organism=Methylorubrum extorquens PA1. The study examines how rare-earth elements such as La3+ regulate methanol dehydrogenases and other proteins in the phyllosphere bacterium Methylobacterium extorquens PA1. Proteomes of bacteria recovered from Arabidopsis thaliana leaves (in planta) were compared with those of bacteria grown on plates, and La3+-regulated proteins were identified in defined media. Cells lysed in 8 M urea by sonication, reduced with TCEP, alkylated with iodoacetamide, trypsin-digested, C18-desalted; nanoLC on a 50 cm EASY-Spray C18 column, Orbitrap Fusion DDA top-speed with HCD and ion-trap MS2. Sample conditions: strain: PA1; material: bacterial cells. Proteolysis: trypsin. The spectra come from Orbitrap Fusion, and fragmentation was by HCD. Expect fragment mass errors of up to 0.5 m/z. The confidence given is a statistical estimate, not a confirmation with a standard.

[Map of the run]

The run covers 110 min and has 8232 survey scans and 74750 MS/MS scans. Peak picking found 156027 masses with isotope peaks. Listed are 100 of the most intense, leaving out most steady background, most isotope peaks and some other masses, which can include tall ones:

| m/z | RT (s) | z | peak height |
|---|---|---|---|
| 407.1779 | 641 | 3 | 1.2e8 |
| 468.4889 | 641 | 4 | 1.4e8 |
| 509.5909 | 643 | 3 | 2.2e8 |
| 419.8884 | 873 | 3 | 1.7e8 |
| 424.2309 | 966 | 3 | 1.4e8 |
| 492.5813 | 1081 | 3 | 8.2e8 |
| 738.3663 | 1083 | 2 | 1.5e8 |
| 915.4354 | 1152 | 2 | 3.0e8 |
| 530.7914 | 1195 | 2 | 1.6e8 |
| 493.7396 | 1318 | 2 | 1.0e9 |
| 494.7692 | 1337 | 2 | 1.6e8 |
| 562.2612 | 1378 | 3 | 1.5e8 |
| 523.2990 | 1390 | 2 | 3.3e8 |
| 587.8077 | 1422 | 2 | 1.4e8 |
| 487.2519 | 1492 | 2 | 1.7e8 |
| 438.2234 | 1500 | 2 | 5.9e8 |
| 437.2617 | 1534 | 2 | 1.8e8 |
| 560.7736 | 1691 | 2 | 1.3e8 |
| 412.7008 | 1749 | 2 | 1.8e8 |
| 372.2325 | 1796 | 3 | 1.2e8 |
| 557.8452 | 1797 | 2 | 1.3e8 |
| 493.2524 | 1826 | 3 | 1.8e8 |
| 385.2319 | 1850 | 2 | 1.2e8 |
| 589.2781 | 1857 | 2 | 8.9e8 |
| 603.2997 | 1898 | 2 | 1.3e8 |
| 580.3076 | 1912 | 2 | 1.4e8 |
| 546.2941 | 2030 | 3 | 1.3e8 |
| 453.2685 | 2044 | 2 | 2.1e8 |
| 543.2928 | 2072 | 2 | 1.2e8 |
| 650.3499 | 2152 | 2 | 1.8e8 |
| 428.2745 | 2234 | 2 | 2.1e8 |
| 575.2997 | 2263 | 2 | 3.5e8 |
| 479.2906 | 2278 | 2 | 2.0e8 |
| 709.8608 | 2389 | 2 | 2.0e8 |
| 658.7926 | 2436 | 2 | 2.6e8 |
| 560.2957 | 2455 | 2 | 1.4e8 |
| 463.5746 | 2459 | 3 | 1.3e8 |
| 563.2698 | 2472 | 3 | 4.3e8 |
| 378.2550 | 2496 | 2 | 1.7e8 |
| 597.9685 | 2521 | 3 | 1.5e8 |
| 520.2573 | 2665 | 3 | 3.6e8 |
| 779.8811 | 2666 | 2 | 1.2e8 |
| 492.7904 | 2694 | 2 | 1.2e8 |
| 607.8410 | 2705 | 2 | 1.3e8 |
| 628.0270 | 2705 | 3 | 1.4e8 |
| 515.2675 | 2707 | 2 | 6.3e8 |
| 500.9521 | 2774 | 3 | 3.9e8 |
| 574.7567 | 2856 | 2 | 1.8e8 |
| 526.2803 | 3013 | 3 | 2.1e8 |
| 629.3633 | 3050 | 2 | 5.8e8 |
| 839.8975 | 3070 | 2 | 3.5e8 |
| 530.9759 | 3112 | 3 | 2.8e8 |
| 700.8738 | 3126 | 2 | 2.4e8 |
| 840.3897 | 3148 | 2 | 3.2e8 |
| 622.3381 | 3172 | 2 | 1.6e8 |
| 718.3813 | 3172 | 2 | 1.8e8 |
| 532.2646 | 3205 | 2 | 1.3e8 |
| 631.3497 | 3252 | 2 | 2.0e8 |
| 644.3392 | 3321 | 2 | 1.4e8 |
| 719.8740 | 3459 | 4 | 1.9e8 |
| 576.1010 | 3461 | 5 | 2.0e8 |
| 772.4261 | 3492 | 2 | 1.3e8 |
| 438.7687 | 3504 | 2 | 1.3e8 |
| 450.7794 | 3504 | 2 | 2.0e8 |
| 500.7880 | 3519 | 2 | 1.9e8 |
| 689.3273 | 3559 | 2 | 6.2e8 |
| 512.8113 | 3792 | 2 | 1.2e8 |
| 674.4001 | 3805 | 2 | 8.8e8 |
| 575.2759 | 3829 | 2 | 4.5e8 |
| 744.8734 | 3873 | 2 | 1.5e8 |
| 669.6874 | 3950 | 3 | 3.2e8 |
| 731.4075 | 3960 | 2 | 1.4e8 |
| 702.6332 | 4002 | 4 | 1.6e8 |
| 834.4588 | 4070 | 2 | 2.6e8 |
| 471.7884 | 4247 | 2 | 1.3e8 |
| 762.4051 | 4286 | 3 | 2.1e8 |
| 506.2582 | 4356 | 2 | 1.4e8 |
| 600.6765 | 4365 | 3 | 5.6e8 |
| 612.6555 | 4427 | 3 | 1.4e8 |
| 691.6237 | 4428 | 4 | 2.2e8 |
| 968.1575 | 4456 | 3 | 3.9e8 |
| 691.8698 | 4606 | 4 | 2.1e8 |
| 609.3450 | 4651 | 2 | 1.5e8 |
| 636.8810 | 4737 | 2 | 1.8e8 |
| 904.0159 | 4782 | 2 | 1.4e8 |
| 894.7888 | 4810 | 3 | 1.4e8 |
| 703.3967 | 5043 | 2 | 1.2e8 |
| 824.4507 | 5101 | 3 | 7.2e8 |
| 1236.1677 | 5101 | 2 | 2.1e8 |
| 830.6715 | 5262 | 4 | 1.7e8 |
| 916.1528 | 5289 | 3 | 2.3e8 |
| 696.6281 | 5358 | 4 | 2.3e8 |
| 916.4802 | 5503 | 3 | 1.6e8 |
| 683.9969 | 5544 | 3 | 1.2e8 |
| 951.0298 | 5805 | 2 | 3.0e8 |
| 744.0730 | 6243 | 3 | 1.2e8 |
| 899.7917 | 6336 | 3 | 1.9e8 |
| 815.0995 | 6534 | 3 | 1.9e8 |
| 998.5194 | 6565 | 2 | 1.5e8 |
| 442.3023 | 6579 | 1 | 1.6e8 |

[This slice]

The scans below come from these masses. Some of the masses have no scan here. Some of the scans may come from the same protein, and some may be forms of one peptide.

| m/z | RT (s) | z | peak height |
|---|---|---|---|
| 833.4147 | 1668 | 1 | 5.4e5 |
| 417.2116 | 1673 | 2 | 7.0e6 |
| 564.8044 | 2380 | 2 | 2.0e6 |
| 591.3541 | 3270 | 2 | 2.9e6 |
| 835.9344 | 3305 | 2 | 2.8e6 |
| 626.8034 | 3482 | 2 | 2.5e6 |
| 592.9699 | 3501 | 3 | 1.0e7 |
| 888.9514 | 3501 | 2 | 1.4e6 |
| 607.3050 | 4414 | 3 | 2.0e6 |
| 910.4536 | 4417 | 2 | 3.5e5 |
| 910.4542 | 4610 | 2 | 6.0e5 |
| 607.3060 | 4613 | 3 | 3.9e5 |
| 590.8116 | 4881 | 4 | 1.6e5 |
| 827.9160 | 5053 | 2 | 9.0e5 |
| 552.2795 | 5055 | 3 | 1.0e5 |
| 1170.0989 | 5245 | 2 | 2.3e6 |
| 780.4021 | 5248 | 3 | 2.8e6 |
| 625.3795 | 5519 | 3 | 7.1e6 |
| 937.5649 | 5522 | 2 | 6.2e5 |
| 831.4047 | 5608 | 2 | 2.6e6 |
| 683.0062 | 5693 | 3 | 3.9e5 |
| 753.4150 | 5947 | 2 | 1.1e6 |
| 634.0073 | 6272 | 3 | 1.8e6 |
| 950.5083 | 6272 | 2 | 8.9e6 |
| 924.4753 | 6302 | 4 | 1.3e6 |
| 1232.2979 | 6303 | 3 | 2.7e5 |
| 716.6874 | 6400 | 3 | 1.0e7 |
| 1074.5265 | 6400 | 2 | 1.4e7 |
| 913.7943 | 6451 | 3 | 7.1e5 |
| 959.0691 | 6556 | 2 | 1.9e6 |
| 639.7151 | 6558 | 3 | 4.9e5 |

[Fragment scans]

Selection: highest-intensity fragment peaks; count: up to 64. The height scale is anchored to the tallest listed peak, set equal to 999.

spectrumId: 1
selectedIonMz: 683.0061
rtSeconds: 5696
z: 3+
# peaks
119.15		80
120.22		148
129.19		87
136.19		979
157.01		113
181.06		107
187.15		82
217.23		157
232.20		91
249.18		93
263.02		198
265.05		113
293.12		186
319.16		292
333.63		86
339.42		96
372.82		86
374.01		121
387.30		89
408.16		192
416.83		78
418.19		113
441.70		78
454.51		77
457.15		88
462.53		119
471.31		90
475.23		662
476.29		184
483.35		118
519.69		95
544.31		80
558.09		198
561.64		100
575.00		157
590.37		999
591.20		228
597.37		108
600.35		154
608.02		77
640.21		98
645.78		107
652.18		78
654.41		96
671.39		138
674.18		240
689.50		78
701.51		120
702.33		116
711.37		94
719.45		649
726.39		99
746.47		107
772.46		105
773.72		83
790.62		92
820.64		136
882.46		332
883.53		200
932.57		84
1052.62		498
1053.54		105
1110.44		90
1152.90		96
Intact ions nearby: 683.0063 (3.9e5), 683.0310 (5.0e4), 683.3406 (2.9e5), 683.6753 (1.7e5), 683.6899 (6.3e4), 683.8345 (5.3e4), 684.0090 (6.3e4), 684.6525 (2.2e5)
Fragment assignments: 120.22 imm. F, 136.19 imm. Y, 181.06 b2-H2O, 232.20 y2, 319.16 y3, 418.19 y4, 441.70 y8²⁺, 475.23 y5 or b4, 590.37 y6, 591.20 y6 iso1, 689.50 b6, 719.45 y7, 772.46 b7-H2O, 790.62 b7, 882.46 y8, 883.53 y8 iso1, 1052.62 b9, 1053.54 b9 iso1, 1110.44 y10
Call: TPIYTLTFDLYEDGVSGR (99%)

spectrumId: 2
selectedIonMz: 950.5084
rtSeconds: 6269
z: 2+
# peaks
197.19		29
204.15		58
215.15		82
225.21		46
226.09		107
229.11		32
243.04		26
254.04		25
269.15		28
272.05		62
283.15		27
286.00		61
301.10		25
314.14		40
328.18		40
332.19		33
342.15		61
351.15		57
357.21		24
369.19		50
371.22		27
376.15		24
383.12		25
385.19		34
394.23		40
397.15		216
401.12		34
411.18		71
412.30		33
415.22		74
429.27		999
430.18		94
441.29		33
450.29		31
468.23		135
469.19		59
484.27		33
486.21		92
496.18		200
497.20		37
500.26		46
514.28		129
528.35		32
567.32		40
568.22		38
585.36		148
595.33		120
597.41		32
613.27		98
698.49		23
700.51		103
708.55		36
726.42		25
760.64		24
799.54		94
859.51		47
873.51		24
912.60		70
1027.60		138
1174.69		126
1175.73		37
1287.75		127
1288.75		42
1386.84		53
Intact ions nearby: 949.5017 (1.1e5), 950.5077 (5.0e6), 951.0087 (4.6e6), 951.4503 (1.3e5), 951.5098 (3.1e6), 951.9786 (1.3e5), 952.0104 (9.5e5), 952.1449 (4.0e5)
Fragment assignments: 204.15 y2, 215.15 a2, 225.21 b2-H2O, 243.04 b2, 314.14 y3-H2O, 332.19 y3, 397.15 b4-H2O, 415.22 b4, 429.27 y4, 430.18 y4 iso1, 486.21 a5, 496.18 b5-H2O, 497.20 b5-H2O iso1, 514.28 b5, 528.35 y5, 567.32 y6-H2O, 585.36 y6, 595.33 b6-H2O, 613.27 b6, 698.49 a7, 700.51 y7, 708.55 b7-H2O, 726.42 b7, 799.54 y8, 873.51 b8, 912.60 y9, 1027.60 y10, 1174.69 y11, 1175.73 y11 iso1, 1287.75 y12, 1288.75 y12 iso1, 1386.84 y13
Call: ELGDVVLFDIVDGVPQGK (99%)

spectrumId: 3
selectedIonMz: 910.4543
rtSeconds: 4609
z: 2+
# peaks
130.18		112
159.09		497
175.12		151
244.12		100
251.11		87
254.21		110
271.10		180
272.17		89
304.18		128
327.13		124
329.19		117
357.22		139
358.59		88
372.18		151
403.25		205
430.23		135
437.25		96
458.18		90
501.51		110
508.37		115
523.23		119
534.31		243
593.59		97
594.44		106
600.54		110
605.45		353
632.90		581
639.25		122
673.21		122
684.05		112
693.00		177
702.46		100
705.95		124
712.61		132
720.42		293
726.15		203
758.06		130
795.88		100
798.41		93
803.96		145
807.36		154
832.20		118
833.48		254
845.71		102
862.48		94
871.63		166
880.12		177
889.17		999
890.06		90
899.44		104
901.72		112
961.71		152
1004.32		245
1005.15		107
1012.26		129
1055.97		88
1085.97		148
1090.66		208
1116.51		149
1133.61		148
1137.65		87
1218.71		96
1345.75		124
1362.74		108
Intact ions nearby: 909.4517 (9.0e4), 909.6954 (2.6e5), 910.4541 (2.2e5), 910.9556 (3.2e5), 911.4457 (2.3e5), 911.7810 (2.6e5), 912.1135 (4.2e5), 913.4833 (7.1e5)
Fragment assignments: 159.09 imm. W, 175.12 y1, 304.18 y2, 329.19 a3, 357.22 b3, 403.25 y3, 430.23 a4, 458.18 b4, 534.31 y4, 605.45 y5, 720.42 y6, 798.41 b7-H2O, 833.48 y7, 901.72 parent-H2O²⁺, 1133.61 y9, 1362.74 y11
Call: LGWTTQEK[+43.0058]LDAMVER (90%)

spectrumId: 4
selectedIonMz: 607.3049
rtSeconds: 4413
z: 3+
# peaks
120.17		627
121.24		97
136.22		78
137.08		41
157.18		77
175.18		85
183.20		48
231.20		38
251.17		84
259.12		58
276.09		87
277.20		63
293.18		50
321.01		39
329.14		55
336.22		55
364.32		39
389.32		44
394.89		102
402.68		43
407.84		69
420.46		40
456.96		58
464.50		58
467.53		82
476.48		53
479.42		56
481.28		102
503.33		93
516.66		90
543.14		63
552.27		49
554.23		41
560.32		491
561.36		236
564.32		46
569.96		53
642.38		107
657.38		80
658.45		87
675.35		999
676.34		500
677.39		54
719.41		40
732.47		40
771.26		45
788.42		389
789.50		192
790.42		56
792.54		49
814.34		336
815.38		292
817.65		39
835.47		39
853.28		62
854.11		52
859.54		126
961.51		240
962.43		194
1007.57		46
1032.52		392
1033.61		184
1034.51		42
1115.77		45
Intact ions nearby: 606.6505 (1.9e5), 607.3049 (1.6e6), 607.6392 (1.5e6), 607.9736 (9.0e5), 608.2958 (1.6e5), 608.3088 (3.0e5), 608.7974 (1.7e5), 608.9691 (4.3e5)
Fragment assignments: 120.17 imm. F, 136.22 imm. Y, 157.18 y1-H2O, 175.18 y1, 251.17 b2, 259.12 y2-NH3, 276.09 y2, 336.22 a3, 364.32 b3, 389.32 y3, 394.89 y7²⁺, 407.84 b7²⁺, 479.42 b4, 481.28 b8²⁺, 503.33 y4, 516.66 b9²⁺, 560.32 y5, 642.38 b5, 657.38 y6-H2O, 675.35 y6, 676.34 y6 iso1, 788.42 y7, 789.50 y7 iso1, 814.34 b7, 859.54 y8, 961.51 b8, 1032.52 b9, 1033.61 b9 iso1
Call: LHLDYGDFAIDGNLTR (99%)

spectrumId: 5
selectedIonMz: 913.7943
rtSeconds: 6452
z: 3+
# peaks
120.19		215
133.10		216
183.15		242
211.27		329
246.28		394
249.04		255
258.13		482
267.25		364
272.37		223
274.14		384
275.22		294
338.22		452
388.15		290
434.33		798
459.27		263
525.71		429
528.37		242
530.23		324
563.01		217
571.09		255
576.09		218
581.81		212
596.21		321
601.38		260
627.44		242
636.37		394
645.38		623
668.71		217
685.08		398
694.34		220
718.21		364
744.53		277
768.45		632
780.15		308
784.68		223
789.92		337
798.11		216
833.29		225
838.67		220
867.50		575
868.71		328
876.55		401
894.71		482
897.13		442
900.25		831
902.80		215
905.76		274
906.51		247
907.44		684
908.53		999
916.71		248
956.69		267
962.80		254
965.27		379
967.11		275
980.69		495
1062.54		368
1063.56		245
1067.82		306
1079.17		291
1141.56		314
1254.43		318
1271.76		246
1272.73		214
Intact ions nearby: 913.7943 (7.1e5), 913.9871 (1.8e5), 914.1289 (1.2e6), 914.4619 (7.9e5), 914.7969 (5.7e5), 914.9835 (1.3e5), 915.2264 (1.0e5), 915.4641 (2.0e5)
Fragment assignments: 120.19 imm. F, 267.25 b2, 275.22 y2, 338.22 b3, 434.33 b8²⁺, 459.27 y4, 571.09 b10²⁺, 627.44 y5-H2O or b11²⁺, 645.38 y5, 744.53 y6, 768.45 b7, 867.50 b8, 980.69 b9, 1271.76 y11, 1272.73 y11 iso1
Call: EHAPDAFVIC[+57.0215]ITNPLDAMVWALQK (99%)

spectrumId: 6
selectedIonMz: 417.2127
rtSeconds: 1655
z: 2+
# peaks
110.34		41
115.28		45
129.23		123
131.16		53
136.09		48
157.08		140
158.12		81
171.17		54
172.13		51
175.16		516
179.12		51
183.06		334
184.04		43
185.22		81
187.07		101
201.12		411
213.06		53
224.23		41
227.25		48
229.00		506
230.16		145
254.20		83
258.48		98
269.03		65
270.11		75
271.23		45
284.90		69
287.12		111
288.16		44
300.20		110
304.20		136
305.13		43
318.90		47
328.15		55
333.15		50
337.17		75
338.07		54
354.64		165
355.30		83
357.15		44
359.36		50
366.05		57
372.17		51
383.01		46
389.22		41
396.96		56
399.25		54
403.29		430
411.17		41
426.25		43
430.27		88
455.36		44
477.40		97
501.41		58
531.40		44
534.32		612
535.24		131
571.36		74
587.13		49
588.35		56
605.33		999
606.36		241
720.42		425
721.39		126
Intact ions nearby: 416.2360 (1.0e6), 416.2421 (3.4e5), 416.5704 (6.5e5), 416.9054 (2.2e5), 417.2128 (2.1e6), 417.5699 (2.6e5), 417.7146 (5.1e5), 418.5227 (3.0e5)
Relative to scan 3, the neutral mass is about 986.48 Da lighter. The peaks in common include scan 3's y1, y2, y3, y4, y5 and y6.
Fragment assignments: 157.08 y1-H2O, 175.16 y1, 201.12 a2, 229.00 b2, 287.12 y2-NH3, 300.20 b3, 304.20 y2, 403.29 y3, 534.32 y4, 535.24 y4 iso1, 588.35 y5-NH3, 605.33 y5, 606.36 y5 iso1, 720.42 y6, 721.39 y6 iso1
Call: LDAMVER (98%)

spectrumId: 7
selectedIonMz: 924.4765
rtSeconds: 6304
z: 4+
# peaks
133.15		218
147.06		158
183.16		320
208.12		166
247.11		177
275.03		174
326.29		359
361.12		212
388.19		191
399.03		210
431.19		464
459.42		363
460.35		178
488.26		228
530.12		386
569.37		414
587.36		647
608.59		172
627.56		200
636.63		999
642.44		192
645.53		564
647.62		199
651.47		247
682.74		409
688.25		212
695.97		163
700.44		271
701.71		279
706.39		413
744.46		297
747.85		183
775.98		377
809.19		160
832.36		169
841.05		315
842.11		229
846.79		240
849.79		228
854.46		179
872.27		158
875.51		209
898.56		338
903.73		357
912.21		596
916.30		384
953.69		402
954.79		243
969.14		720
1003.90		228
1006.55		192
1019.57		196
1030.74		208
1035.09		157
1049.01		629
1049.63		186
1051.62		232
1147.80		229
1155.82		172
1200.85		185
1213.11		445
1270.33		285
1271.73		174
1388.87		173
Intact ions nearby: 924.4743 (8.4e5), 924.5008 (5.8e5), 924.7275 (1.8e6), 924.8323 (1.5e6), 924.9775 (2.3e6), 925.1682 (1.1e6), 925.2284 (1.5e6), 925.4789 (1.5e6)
Relative to scan 5, this peptide measures about 955.52 Da heavier. Recurring here: that scan's y2, y4, y5, y6 and y11. Shifted by that mass, divided by the ion's charge: scan 5's b8²⁺ to 912.21 (b18²⁺ here), b10²⁺ to 1049.01 (b20²⁺ here).
Fragment assignments: 147.06 y1, 275.03 y2, 388.19 y3, 431.19 b4, 459.42 y4, 530.12 b5, 587.36 b6, 608.59 b18³⁺, 636.63 y11²⁺, 645.53 y5, 647.62 b13²⁺, 695.97 b14²⁺, 744.46 y6, 875.51 y7, 912.21 b18²⁺, 1049.01 b20²⁺, 1155.82 b22²⁺ or y32³⁺, 1271.73 y11
Call: VMEAVGAGIKEHAPDAFVIC[+57.0215]ITNPLDAMVWALQK (99%)

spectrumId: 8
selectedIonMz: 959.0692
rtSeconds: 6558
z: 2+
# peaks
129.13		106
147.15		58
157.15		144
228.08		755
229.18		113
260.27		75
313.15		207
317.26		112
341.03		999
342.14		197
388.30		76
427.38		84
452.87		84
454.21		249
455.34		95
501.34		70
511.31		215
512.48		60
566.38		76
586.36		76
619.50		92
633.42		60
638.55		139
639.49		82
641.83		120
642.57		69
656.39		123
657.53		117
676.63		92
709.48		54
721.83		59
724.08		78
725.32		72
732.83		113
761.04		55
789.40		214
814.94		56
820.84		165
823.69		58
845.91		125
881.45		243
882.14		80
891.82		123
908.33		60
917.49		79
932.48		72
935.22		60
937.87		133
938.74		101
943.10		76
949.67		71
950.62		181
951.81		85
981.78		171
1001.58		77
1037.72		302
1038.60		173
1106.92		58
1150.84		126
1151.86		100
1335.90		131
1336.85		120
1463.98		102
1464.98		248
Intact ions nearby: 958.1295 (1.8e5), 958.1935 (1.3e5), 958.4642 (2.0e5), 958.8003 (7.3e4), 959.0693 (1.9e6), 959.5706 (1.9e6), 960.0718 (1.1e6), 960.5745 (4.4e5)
Fragment assignments: 129.13 a1 or y1-H2O, 147.15 y1, 157.15 b1, 228.08 b2, 260.27 y2, 313.15 a3, 317.26 y3, 341.03 b3, 388.30 y4, 454.21 b4, 455.34 b4 iso1, 501.34 y5, 511.31 b5, 512.48 b5 iso1, 638.55 y6, 709.48 y7, 732.83 y16²⁺, 789.40 y17²⁺, 845.91 y18²⁺, 881.45 y19²⁺, 1037.72 y11, 1038.60 y11 iso1, 1150.84 y12, 1151.86 y12 iso1, 1335.90 y14, 1336.85 y14 iso1, 1463.98 y16
Call: [+43.0058]-IALIGAGQIGGTLAHLAGLK (90%)

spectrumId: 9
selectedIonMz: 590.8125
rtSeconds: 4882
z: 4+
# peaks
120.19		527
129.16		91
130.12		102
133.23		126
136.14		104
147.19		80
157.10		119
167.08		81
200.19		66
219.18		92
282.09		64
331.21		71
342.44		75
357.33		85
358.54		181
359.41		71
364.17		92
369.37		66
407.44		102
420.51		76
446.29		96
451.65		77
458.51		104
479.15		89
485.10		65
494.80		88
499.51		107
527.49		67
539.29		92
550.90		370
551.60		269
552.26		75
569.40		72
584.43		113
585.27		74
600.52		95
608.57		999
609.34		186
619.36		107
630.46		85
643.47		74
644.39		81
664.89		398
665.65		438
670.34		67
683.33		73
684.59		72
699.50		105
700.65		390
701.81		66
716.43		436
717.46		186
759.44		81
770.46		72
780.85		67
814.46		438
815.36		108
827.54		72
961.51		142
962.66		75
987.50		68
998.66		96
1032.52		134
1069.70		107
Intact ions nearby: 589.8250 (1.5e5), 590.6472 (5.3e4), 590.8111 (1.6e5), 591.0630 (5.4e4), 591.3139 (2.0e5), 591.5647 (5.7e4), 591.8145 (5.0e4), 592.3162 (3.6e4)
Against scan 4, this peptide measures about 540.33 Da heavier. The peaks in common include that scan's b3, b4, b7, b8 and b9. Shifted by that mass, divided by the ion's charge: that scan's y7²⁺ to 664.89 (y12²⁺ here).
Fragment assignments: 120.19 imm. F, 129.16 y1-H2O, 130.12 y1-NH3, 136.14 imm. Y, 147.19 y1, 200.19 y2-H2O, 331.21 y3, 358.54 y6²⁺, 364.17 b3, 446.29 y4, 479.15 b4, 550.90 y10²⁺, 608.57 y11²⁺, 664.89 y12²⁺, 699.50 b6, 700.65 y13²⁺, 716.43 b13²⁺, 814.46 b7, 815.36 b7 iso1, 961.51 b8, 962.66 b8 iso1, 1032.52 b9
Call: LHLDYGDFAIDGNLTRLDLAK (99%)

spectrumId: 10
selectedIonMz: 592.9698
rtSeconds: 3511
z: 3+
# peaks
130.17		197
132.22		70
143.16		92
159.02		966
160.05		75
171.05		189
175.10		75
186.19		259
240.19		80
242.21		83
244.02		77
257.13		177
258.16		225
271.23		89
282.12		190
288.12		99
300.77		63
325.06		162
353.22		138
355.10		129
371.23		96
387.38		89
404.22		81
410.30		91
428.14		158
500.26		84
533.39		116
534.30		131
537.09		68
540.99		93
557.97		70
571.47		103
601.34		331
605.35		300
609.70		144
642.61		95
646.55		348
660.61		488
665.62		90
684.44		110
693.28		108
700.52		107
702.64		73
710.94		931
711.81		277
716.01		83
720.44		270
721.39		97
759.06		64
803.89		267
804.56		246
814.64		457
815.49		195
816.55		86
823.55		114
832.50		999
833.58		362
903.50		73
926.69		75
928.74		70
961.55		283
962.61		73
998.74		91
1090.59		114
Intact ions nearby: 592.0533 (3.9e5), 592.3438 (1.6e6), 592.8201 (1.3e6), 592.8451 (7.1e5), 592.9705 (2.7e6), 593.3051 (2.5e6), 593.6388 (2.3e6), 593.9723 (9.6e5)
Relative to scan 3, this peptide measures about 43.01 Da lighter. The peaks in common include that scan's y1, y4, y5 and y6. Shifted by that mass: that scan's y9 to 1090.59.
Fragment assignments: 143.16 a2, 159.02 imm. W, 171.05 b2, 175.10 y1, 534.30 y4, 605.35 y5, 609.70 y10²⁺, 660.61 y11²⁺, 710.94 y12²⁺, 720.44 y6, 721.39 y6 iso1, 803.89 y13²⁺, 823.55 y14-H2O²⁺, 832.50 y14²⁺, 961.55 y8, 962.61 y8 iso1, 1090.59 y9
Call: LGWTTQEKLDAMVER (99%)

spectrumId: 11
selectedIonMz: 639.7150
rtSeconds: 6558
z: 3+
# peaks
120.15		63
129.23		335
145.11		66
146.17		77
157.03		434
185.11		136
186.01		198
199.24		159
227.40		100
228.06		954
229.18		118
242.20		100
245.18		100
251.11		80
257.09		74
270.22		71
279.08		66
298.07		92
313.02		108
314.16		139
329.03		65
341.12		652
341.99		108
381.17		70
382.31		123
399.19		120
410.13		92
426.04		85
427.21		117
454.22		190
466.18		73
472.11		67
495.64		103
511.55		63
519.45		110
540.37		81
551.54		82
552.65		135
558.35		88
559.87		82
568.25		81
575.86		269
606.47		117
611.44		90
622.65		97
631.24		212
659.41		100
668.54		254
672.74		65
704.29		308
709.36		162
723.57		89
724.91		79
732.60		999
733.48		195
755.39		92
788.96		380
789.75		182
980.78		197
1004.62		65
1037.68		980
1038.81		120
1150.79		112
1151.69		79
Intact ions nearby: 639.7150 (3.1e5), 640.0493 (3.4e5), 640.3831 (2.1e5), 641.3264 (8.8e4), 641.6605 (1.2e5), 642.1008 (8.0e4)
The same neutral mass as scan 8, in a different charge state and at about the same time. The peaks in common include that scan's b1, b2, b3, b4, y7, y11, y16²⁺ and y17²⁺.
Fragment assignments: 157.03 b1, 228.06 b2, 251.11 y5²⁺, 341.12 b3, 454.22 b4, 519.45 y11²⁺, 575.86 y12²⁺, 659.41 y14-H2O²⁺, 668.54 y14²⁺, 704.29 y15²⁺, 709.36 y7, 732.60 y16²⁺, 788.96 y17²⁺, 1037.68 y11, 1038.81 y11 iso1
Call: [+43.0058]-IALIGAGQIGGTLAHLAGLK (90%)

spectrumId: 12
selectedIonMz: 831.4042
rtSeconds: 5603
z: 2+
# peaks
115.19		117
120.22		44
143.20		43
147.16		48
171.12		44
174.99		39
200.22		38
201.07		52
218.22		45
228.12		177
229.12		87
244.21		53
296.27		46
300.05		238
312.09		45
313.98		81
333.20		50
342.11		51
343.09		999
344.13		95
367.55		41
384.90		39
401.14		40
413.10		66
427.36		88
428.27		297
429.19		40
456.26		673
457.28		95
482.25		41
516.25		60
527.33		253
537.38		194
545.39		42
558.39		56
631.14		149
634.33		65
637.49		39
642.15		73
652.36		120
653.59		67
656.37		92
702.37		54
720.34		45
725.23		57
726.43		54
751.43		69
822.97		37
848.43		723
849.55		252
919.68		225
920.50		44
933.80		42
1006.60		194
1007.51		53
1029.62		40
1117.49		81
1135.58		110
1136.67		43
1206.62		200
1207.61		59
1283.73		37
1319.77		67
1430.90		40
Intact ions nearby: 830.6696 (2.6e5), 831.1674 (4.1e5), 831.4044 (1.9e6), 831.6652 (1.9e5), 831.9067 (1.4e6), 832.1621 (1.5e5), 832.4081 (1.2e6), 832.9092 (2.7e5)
Fragment assignments: 115.19 b1, 120.22 imm. F, 147.16 y1, 218.22 y2, 228.12 b2, 333.20 y3, 343.09 b3, 428.27 a4, 456.26 b4, 457.28 b4 iso1, 527.33 b5, 537.38 y5, 634.33 y6-H2O, 652.36 y6, 656.37 b6, 751.43 y7, 848.43 y8, 849.55 y8 iso1, 919.68 y9, 920.50 y9 iso1, 1006.60 y10, 1007.51 y10 iso1, 1117.49 y11-H2O, 1135.58 y11, 1136.67 y11 iso1, 1206.62 y12, 1207.61 y12 iso1, 1319.77 y13
Call: [+43.0058]-ALDIAESAPVDGFDAK (90%)

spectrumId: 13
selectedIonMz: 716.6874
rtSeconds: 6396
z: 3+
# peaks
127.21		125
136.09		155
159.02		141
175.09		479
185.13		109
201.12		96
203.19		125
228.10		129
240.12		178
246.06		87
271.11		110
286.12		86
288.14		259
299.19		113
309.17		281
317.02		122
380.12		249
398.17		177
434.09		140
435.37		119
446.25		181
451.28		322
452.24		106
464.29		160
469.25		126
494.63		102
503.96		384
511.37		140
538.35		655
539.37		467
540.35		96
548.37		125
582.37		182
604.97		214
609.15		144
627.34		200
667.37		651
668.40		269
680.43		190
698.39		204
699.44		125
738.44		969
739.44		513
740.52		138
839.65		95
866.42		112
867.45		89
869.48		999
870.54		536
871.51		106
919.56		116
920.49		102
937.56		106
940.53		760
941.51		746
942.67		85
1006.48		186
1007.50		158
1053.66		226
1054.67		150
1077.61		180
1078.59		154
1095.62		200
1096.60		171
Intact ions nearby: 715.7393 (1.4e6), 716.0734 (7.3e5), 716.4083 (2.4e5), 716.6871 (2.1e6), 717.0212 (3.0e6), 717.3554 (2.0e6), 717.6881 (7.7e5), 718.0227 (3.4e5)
Fragment assignments: 136.09 imm. Y, 175.09 y1, 246.06 b3, 288.14 y2, 299.19 b4-H2O, 435.37 y7²⁺, 446.25 b5-H2O, 451.28 y3, 452.24 y3 iso1, 464.29 b5, 469.25 b10²⁺, 503.96 b11-H2O²⁺, 538.35 y4, 548.37 b12²⁺, 604.97 b13²⁺, 627.34 b6, 667.37 y5, 668.40 y5 iso1, 698.39 b7, 738.44 y6, 739.44 y6 iso1, 866.42 b9, 869.48 y7, 870.54 y7 iso1, 937.56 b10, 940.53 y8, 1006.48 b11-H2O, 1053.66 y9, 1054.67 y9 iso1, 1095.62 b12, 1096.60 b12 iso1
Call: TGSAFYAPAASAIAMAESYLR (99%)

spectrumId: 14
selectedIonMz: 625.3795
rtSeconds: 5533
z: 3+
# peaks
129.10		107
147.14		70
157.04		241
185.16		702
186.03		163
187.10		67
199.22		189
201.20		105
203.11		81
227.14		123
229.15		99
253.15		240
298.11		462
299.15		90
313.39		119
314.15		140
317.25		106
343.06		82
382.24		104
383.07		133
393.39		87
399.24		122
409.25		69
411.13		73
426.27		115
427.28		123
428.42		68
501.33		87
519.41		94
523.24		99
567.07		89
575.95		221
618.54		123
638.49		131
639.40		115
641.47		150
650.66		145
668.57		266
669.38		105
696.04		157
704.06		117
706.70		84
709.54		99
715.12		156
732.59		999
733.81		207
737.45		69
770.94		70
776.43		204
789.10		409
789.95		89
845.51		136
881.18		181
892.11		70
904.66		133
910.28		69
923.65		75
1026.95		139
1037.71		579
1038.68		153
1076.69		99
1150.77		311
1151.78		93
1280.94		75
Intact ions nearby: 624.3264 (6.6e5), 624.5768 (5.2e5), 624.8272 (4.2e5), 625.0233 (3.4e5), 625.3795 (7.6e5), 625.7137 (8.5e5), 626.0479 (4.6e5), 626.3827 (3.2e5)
Against scan 11, this peptide measures about 43.01 Da lighter. Recurring here: scan 11's y7, y11, y11²⁺, y12²⁺, y14²⁺, y15²⁺, y16²⁺ and y17²⁺. Moved by the same mass: scan 11's b2 to 185.16, b3 to 298.11, b4 to 411.13.
Fragment assignments: 129.10 y1-H2O, 147.14 y1, 185.16 b2, 298.11 b3, 317.25 y3, 393.39 b4-H2O, 411.13 b4, 427.28 y13³⁺, 501.33 y5, 519.41 y11²⁺, 567.07 y12-H2O²⁺, 575.95 y12²⁺, 638.49 y6, 668.57 y14²⁺, 704.06 y15²⁺, 709.54 y7, 732.59 y16²⁺, 789.10 y17²⁺, 845.51 y18²⁺, 881.18 y19²⁺, 923.65 y9, 1037.71 y11, 1038.68 y11 iso1, 1150.77 y12, 1151.78 y12 iso1
Call: IALIGAGQIGGTLAHLAGLK (99%)

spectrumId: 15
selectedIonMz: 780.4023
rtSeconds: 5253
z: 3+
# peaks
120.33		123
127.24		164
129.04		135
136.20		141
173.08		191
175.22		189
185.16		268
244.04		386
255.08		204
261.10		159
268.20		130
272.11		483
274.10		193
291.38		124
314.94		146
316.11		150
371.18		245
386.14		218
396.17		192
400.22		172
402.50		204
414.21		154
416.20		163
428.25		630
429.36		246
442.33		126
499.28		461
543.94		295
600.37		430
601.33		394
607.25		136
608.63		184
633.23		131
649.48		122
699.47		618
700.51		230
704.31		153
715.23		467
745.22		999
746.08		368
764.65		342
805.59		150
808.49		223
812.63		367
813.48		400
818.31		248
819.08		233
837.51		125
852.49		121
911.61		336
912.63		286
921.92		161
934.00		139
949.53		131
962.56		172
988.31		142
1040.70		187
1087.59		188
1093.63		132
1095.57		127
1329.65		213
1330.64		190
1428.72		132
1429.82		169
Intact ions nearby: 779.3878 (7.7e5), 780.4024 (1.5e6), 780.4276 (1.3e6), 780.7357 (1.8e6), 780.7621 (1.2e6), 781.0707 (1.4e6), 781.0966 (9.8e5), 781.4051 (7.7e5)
Fragment assignments: 175.22 y1, 272.11 y2, 371.18 y3, 416.20 b8²⁺, 428.25 y4, 429.36 y4 iso1, 499.28 y5, 543.94 b11²⁺, 600.37 y6, 699.47 y7, 700.51 y7 iso1, 715.23 b15²⁺, 764.65 b16²⁺, 812.63 y8, 911.61 y9, 1329.65 b14, 1330.64 b14 iso1, 1428.72 b15
Call: YSGASDYSAIAGADVVIVTAGVPR (90%)

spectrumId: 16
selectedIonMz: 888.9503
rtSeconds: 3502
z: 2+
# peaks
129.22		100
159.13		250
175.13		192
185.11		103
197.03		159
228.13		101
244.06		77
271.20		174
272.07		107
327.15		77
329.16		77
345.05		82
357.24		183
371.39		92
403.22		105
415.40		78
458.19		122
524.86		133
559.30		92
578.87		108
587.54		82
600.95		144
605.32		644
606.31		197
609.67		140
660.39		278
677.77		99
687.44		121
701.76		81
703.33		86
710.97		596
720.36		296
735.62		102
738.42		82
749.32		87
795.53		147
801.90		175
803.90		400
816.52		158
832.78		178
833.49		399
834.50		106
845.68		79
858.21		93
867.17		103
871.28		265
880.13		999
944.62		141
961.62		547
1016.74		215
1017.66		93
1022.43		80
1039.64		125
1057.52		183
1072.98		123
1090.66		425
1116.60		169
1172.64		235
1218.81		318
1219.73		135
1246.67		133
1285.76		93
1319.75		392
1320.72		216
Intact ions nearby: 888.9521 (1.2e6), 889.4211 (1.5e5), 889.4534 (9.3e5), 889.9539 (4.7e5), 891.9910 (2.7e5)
Same neutral mass as scan 10, at another charge and at about the same time. Shared peaks include that scan's y1, y5, y6, y8, y9, y11²⁺, y12²⁺ and y13²⁺.
Fragment assignments: 159.13 imm. W, 175.13 y1, 329.16 a3, 357.24 b3, 403.22 y3, 458.19 b4, 559.30 b5, 605.32 y5, 606.31 y5 iso1, 660.39 y11²⁺, 687.44 b6, 703.33 y6-NH3, 710.97 y12²⁺, 720.36 y6, 801.90 b14²⁺, 803.90 y13²⁺, 816.52 b7, 833.49 y7, 834.50 y7 iso1, 880.13 parent-H2O²⁺, 944.62 b8, 961.62 y8, 1039.64 b9-H2O, 1057.52 b9, 1090.66 y9, 1172.64 b10, 1218.81 y10, 1219.73 y10 iso1, 1319.75 y11, 1320.72 y11 iso1
Call: LGWTTQEKLDAMVER (99%)

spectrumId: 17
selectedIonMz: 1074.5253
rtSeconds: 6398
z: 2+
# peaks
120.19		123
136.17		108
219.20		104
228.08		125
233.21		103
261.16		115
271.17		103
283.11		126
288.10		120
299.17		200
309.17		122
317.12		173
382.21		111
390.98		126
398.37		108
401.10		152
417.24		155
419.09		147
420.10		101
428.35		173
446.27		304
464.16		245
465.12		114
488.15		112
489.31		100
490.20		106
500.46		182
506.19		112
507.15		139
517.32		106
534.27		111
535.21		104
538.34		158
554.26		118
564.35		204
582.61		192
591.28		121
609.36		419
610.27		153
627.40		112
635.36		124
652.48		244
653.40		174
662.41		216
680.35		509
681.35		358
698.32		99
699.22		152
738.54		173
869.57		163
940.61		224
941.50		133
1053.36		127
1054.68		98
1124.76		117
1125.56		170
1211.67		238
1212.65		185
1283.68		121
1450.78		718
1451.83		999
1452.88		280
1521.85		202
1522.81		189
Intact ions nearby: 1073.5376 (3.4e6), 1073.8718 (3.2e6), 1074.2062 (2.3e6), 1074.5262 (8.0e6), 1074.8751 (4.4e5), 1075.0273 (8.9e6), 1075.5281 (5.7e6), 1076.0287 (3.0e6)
The same neutral mass as scan 13, at another charge and at about the same time. Shared peaks include scan 13's b6, b7, y2, y4, y6, y7, y8 and y9.
Fragment assignments: 120.19 imm. F, 136.17 imm. Y, 228.08 b3-H2O, 271.17 y2-NH3, 288.10 y2, 299.17 b4-H2O, 317.12 b4, 446.27 b5-H2O, 464.16 b5, 538.34 y4, 609.36 b6-H2O, 610.27 b6-H2O iso1, 627.40 b6, 680.35 b7-H2O, 698.32 b7, 738.54 y6, 869.57 y7, 940.61 y8, 941.50 y8 iso1, 1053.36 y9, 1124.76 y10, 1211.67 y11, 1212.65 y11 iso1, 1450.78 y14, 1521.85 y15, 1522.81 y15 iso1
Call: TGSAFYAPAASAIAMAESYLR (99%)

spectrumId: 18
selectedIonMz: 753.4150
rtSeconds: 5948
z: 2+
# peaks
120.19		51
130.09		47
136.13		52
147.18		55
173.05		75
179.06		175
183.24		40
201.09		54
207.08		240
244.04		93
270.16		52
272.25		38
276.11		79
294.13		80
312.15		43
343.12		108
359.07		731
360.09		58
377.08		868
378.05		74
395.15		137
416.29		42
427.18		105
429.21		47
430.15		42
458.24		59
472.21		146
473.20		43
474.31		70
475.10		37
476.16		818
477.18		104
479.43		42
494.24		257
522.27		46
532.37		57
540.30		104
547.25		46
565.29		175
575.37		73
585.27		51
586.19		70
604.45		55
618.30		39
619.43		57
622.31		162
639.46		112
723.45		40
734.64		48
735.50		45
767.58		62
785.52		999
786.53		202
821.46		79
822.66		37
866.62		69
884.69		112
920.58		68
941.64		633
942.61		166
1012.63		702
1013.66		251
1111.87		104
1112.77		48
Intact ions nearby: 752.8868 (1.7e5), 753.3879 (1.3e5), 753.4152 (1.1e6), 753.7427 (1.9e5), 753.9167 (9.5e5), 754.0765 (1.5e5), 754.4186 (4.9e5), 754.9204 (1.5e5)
Fragment assignments: 130.09 y1-NH3, 136.13 imm. Y, 147.18 y1, 179.06 a1, 207.08 b1, 276.11 b2-H2O, 294.13 b2, 377.08 b3-H2O, 378.05 b3-H2O iso1, 395.15 b3, 474.31 y4, 476.16 b4-H2O, 477.18 b4-H2O iso1, 494.24 b4, 547.25 b5-H2O, 565.29 b5, 575.37 y5, 604.45 b6-H2O, 622.31 b6, 767.58 y7-H2O, 785.52 y7, 786.53 y7 iso1, 866.62 y8-H2O, 884.69 y8, 941.64 y9, 942.61 y9 iso1, 1012.63 y10, 1013.66 y10 iso1, 1111.87 y11, 1112.77 y11 iso1
Call: [+43.0058]-YSTVAGVPLTDLVK (90%)

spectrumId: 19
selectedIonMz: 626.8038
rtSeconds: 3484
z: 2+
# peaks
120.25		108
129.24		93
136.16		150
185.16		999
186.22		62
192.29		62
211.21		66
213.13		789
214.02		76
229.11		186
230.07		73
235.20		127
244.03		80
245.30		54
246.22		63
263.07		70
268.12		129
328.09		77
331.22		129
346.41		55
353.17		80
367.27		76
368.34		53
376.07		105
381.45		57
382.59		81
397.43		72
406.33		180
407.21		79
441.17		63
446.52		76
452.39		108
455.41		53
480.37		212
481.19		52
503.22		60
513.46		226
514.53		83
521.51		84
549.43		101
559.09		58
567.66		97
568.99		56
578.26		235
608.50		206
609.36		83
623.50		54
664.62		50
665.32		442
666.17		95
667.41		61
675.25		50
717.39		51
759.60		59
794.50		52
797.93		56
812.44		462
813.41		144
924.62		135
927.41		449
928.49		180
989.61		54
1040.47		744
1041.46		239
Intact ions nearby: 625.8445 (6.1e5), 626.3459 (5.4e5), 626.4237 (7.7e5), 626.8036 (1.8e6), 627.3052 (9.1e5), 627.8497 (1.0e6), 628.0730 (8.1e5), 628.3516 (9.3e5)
Fragment assignments: 120.25 imm. F, 185.16 a2, 213.13 b2, 406.33 y3, 441.17 b4, 503.22 y4-H2O, 578.26 y5, 665.32 y6, 666.17 y6 iso1, 794.50 y7-H2O, 812.44 y7, 813.41 y7 iso1, 927.41 y8, 928.49 y8 iso1, 1040.47 y9, 1041.46 y9 iso1
Call: IVIDFSGDAC[+57.0215]R (99%)

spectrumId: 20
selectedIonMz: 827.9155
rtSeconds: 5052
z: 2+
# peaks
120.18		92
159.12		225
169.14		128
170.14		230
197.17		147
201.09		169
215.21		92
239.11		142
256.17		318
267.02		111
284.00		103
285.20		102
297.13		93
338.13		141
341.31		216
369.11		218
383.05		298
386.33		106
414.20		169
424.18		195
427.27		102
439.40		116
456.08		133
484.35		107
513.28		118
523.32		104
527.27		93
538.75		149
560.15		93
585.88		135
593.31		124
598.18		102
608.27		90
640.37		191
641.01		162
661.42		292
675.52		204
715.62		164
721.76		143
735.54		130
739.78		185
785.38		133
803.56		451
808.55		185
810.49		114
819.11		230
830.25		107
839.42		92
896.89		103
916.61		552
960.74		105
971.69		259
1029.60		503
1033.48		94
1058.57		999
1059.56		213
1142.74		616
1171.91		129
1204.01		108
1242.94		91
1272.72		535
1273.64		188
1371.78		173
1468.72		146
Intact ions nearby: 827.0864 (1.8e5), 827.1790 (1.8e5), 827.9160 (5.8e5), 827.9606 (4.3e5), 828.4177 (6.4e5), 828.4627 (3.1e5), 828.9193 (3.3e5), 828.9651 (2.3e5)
Fragment assignments: 120.18 imm. F, 256.17 a2, 484.35 b4, 661.42 y7, 808.55 y8, 819.11 parent-H2O²⁺, 1058.57 y10, 1059.56 y10 iso1, 1272.72 y12, 1273.64 y12 iso1, 1371.78 y13, 1468.72 y14
Call: WPVTLSYFTAGAGER (99%)

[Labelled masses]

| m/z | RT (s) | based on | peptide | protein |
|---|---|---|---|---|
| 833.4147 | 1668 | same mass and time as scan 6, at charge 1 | LDAMVER | mdh |
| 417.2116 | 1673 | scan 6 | LDAMVER | mdh |
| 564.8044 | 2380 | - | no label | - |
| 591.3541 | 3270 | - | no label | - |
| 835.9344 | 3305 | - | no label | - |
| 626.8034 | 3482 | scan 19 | IVIDFSGDAC[+57.0215]R | Cell envelope integrity EipB family protein (A0AAX3WHH1) |
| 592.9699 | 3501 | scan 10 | LGWTTQEKLDAMVER | mdh |
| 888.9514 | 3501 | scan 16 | LGWTTQEKLDAMVER | mdh |
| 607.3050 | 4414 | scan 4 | LHLDYGDFAIDGNLTR | Cell envelope integrity EipB family protein (A0AAX3WHH1) |
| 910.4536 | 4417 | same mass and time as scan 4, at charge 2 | LHLDYGDFAIDGNLTR | Cell envelope integrity EipB family protein (A0AAX3WHH1) |
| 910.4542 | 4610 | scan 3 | LGWTTQEK[+43.0058]LDAMVER | mdh |
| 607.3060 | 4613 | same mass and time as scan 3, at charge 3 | LGWTTQEK[+43.0058]LDAMVER | mdh |
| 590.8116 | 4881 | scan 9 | LHLDYGDFAIDGNLTRLDLAK | Cell envelope integrity EipB family protein (A0AAX3WHH1) |
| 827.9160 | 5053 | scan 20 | WPVTLSYFTAGAGER | Cell envelope integrity EipB family protein (A0AAX3WHH1) |
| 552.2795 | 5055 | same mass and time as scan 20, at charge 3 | WPVTLSYFTAGAGER | Cell envelope integrity EipB family protein (A0AAX3WHH1) |
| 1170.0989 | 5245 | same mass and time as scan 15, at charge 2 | YSGASDYSAIAGADVVIVTAGVPR | mdh |
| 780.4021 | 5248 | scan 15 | YSGASDYSAIAGADVVIVTAGVPR | mdh |
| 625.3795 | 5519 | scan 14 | IALIGAGQIGGTLAHLAGLK | mdh |
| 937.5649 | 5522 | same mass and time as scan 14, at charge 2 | IALIGAGQIGGTLAHLAGLK | mdh |
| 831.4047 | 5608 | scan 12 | [+43.0058]-ALDIAESAPVDGFDAK | mdh |
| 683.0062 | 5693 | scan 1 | TPIYTLTFDLYEDGVSGR | Cell envelope integrity EipB family protein (A0AAX3WHH1) |
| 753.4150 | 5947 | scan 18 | [+43.0058]-YSTVAGVPLTDLVK | mdh |
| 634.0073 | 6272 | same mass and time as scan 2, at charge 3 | ELGDVVLFDIVDGVPQGK | mdh |
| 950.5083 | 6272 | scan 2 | ELGDVVLFDIVDGVPQGK | mdh |
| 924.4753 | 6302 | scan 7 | VMEAVGAGIKEHAPDAFVIC[+57.0215]ITNPLDAMVWALQK | mdh |
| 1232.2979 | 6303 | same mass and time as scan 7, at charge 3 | VMEAVGAGIKEHAPDAFVIC[+57.0215]ITNPLDAMVWALQK | mdh |
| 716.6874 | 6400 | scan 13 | TGSAFYAPAASAIAMAESYLR | mdh |
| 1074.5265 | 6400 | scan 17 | TGSAFYAPAASAIAMAESYLR | mdh |
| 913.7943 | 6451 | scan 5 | EHAPDAFVIC[+57.0215]ITNPLDAMVWALQK | mdh |
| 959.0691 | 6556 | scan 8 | [+43.0058]-IALIGAGQIGGTLAHLAGLK | mdh |
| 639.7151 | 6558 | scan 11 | [+43.0058]-IALIGAGQIGGTLAHLAGLK | mdh |

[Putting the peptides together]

- Scans 1, 4, 9, 19 and 20: 5 peptides of Cell envelope integrity EipB family protein (KEC54_26970, A0AAX3WHH1, Methylorubrum extorquens). These scans cover residues 63-73 and 224-277 of its 288 residues.
- Scans 2, 3, 5, 6, 7, 8, 10, 11, 12, 13, 14, 15, 16, 17 and 18: 10 peptides of Malate dehydrogenase (mdh, A9W386, Methylorubrum extorquens). These scans cover residues 6-83, 99-132, 186-214 and 228-248 of its 320 residues.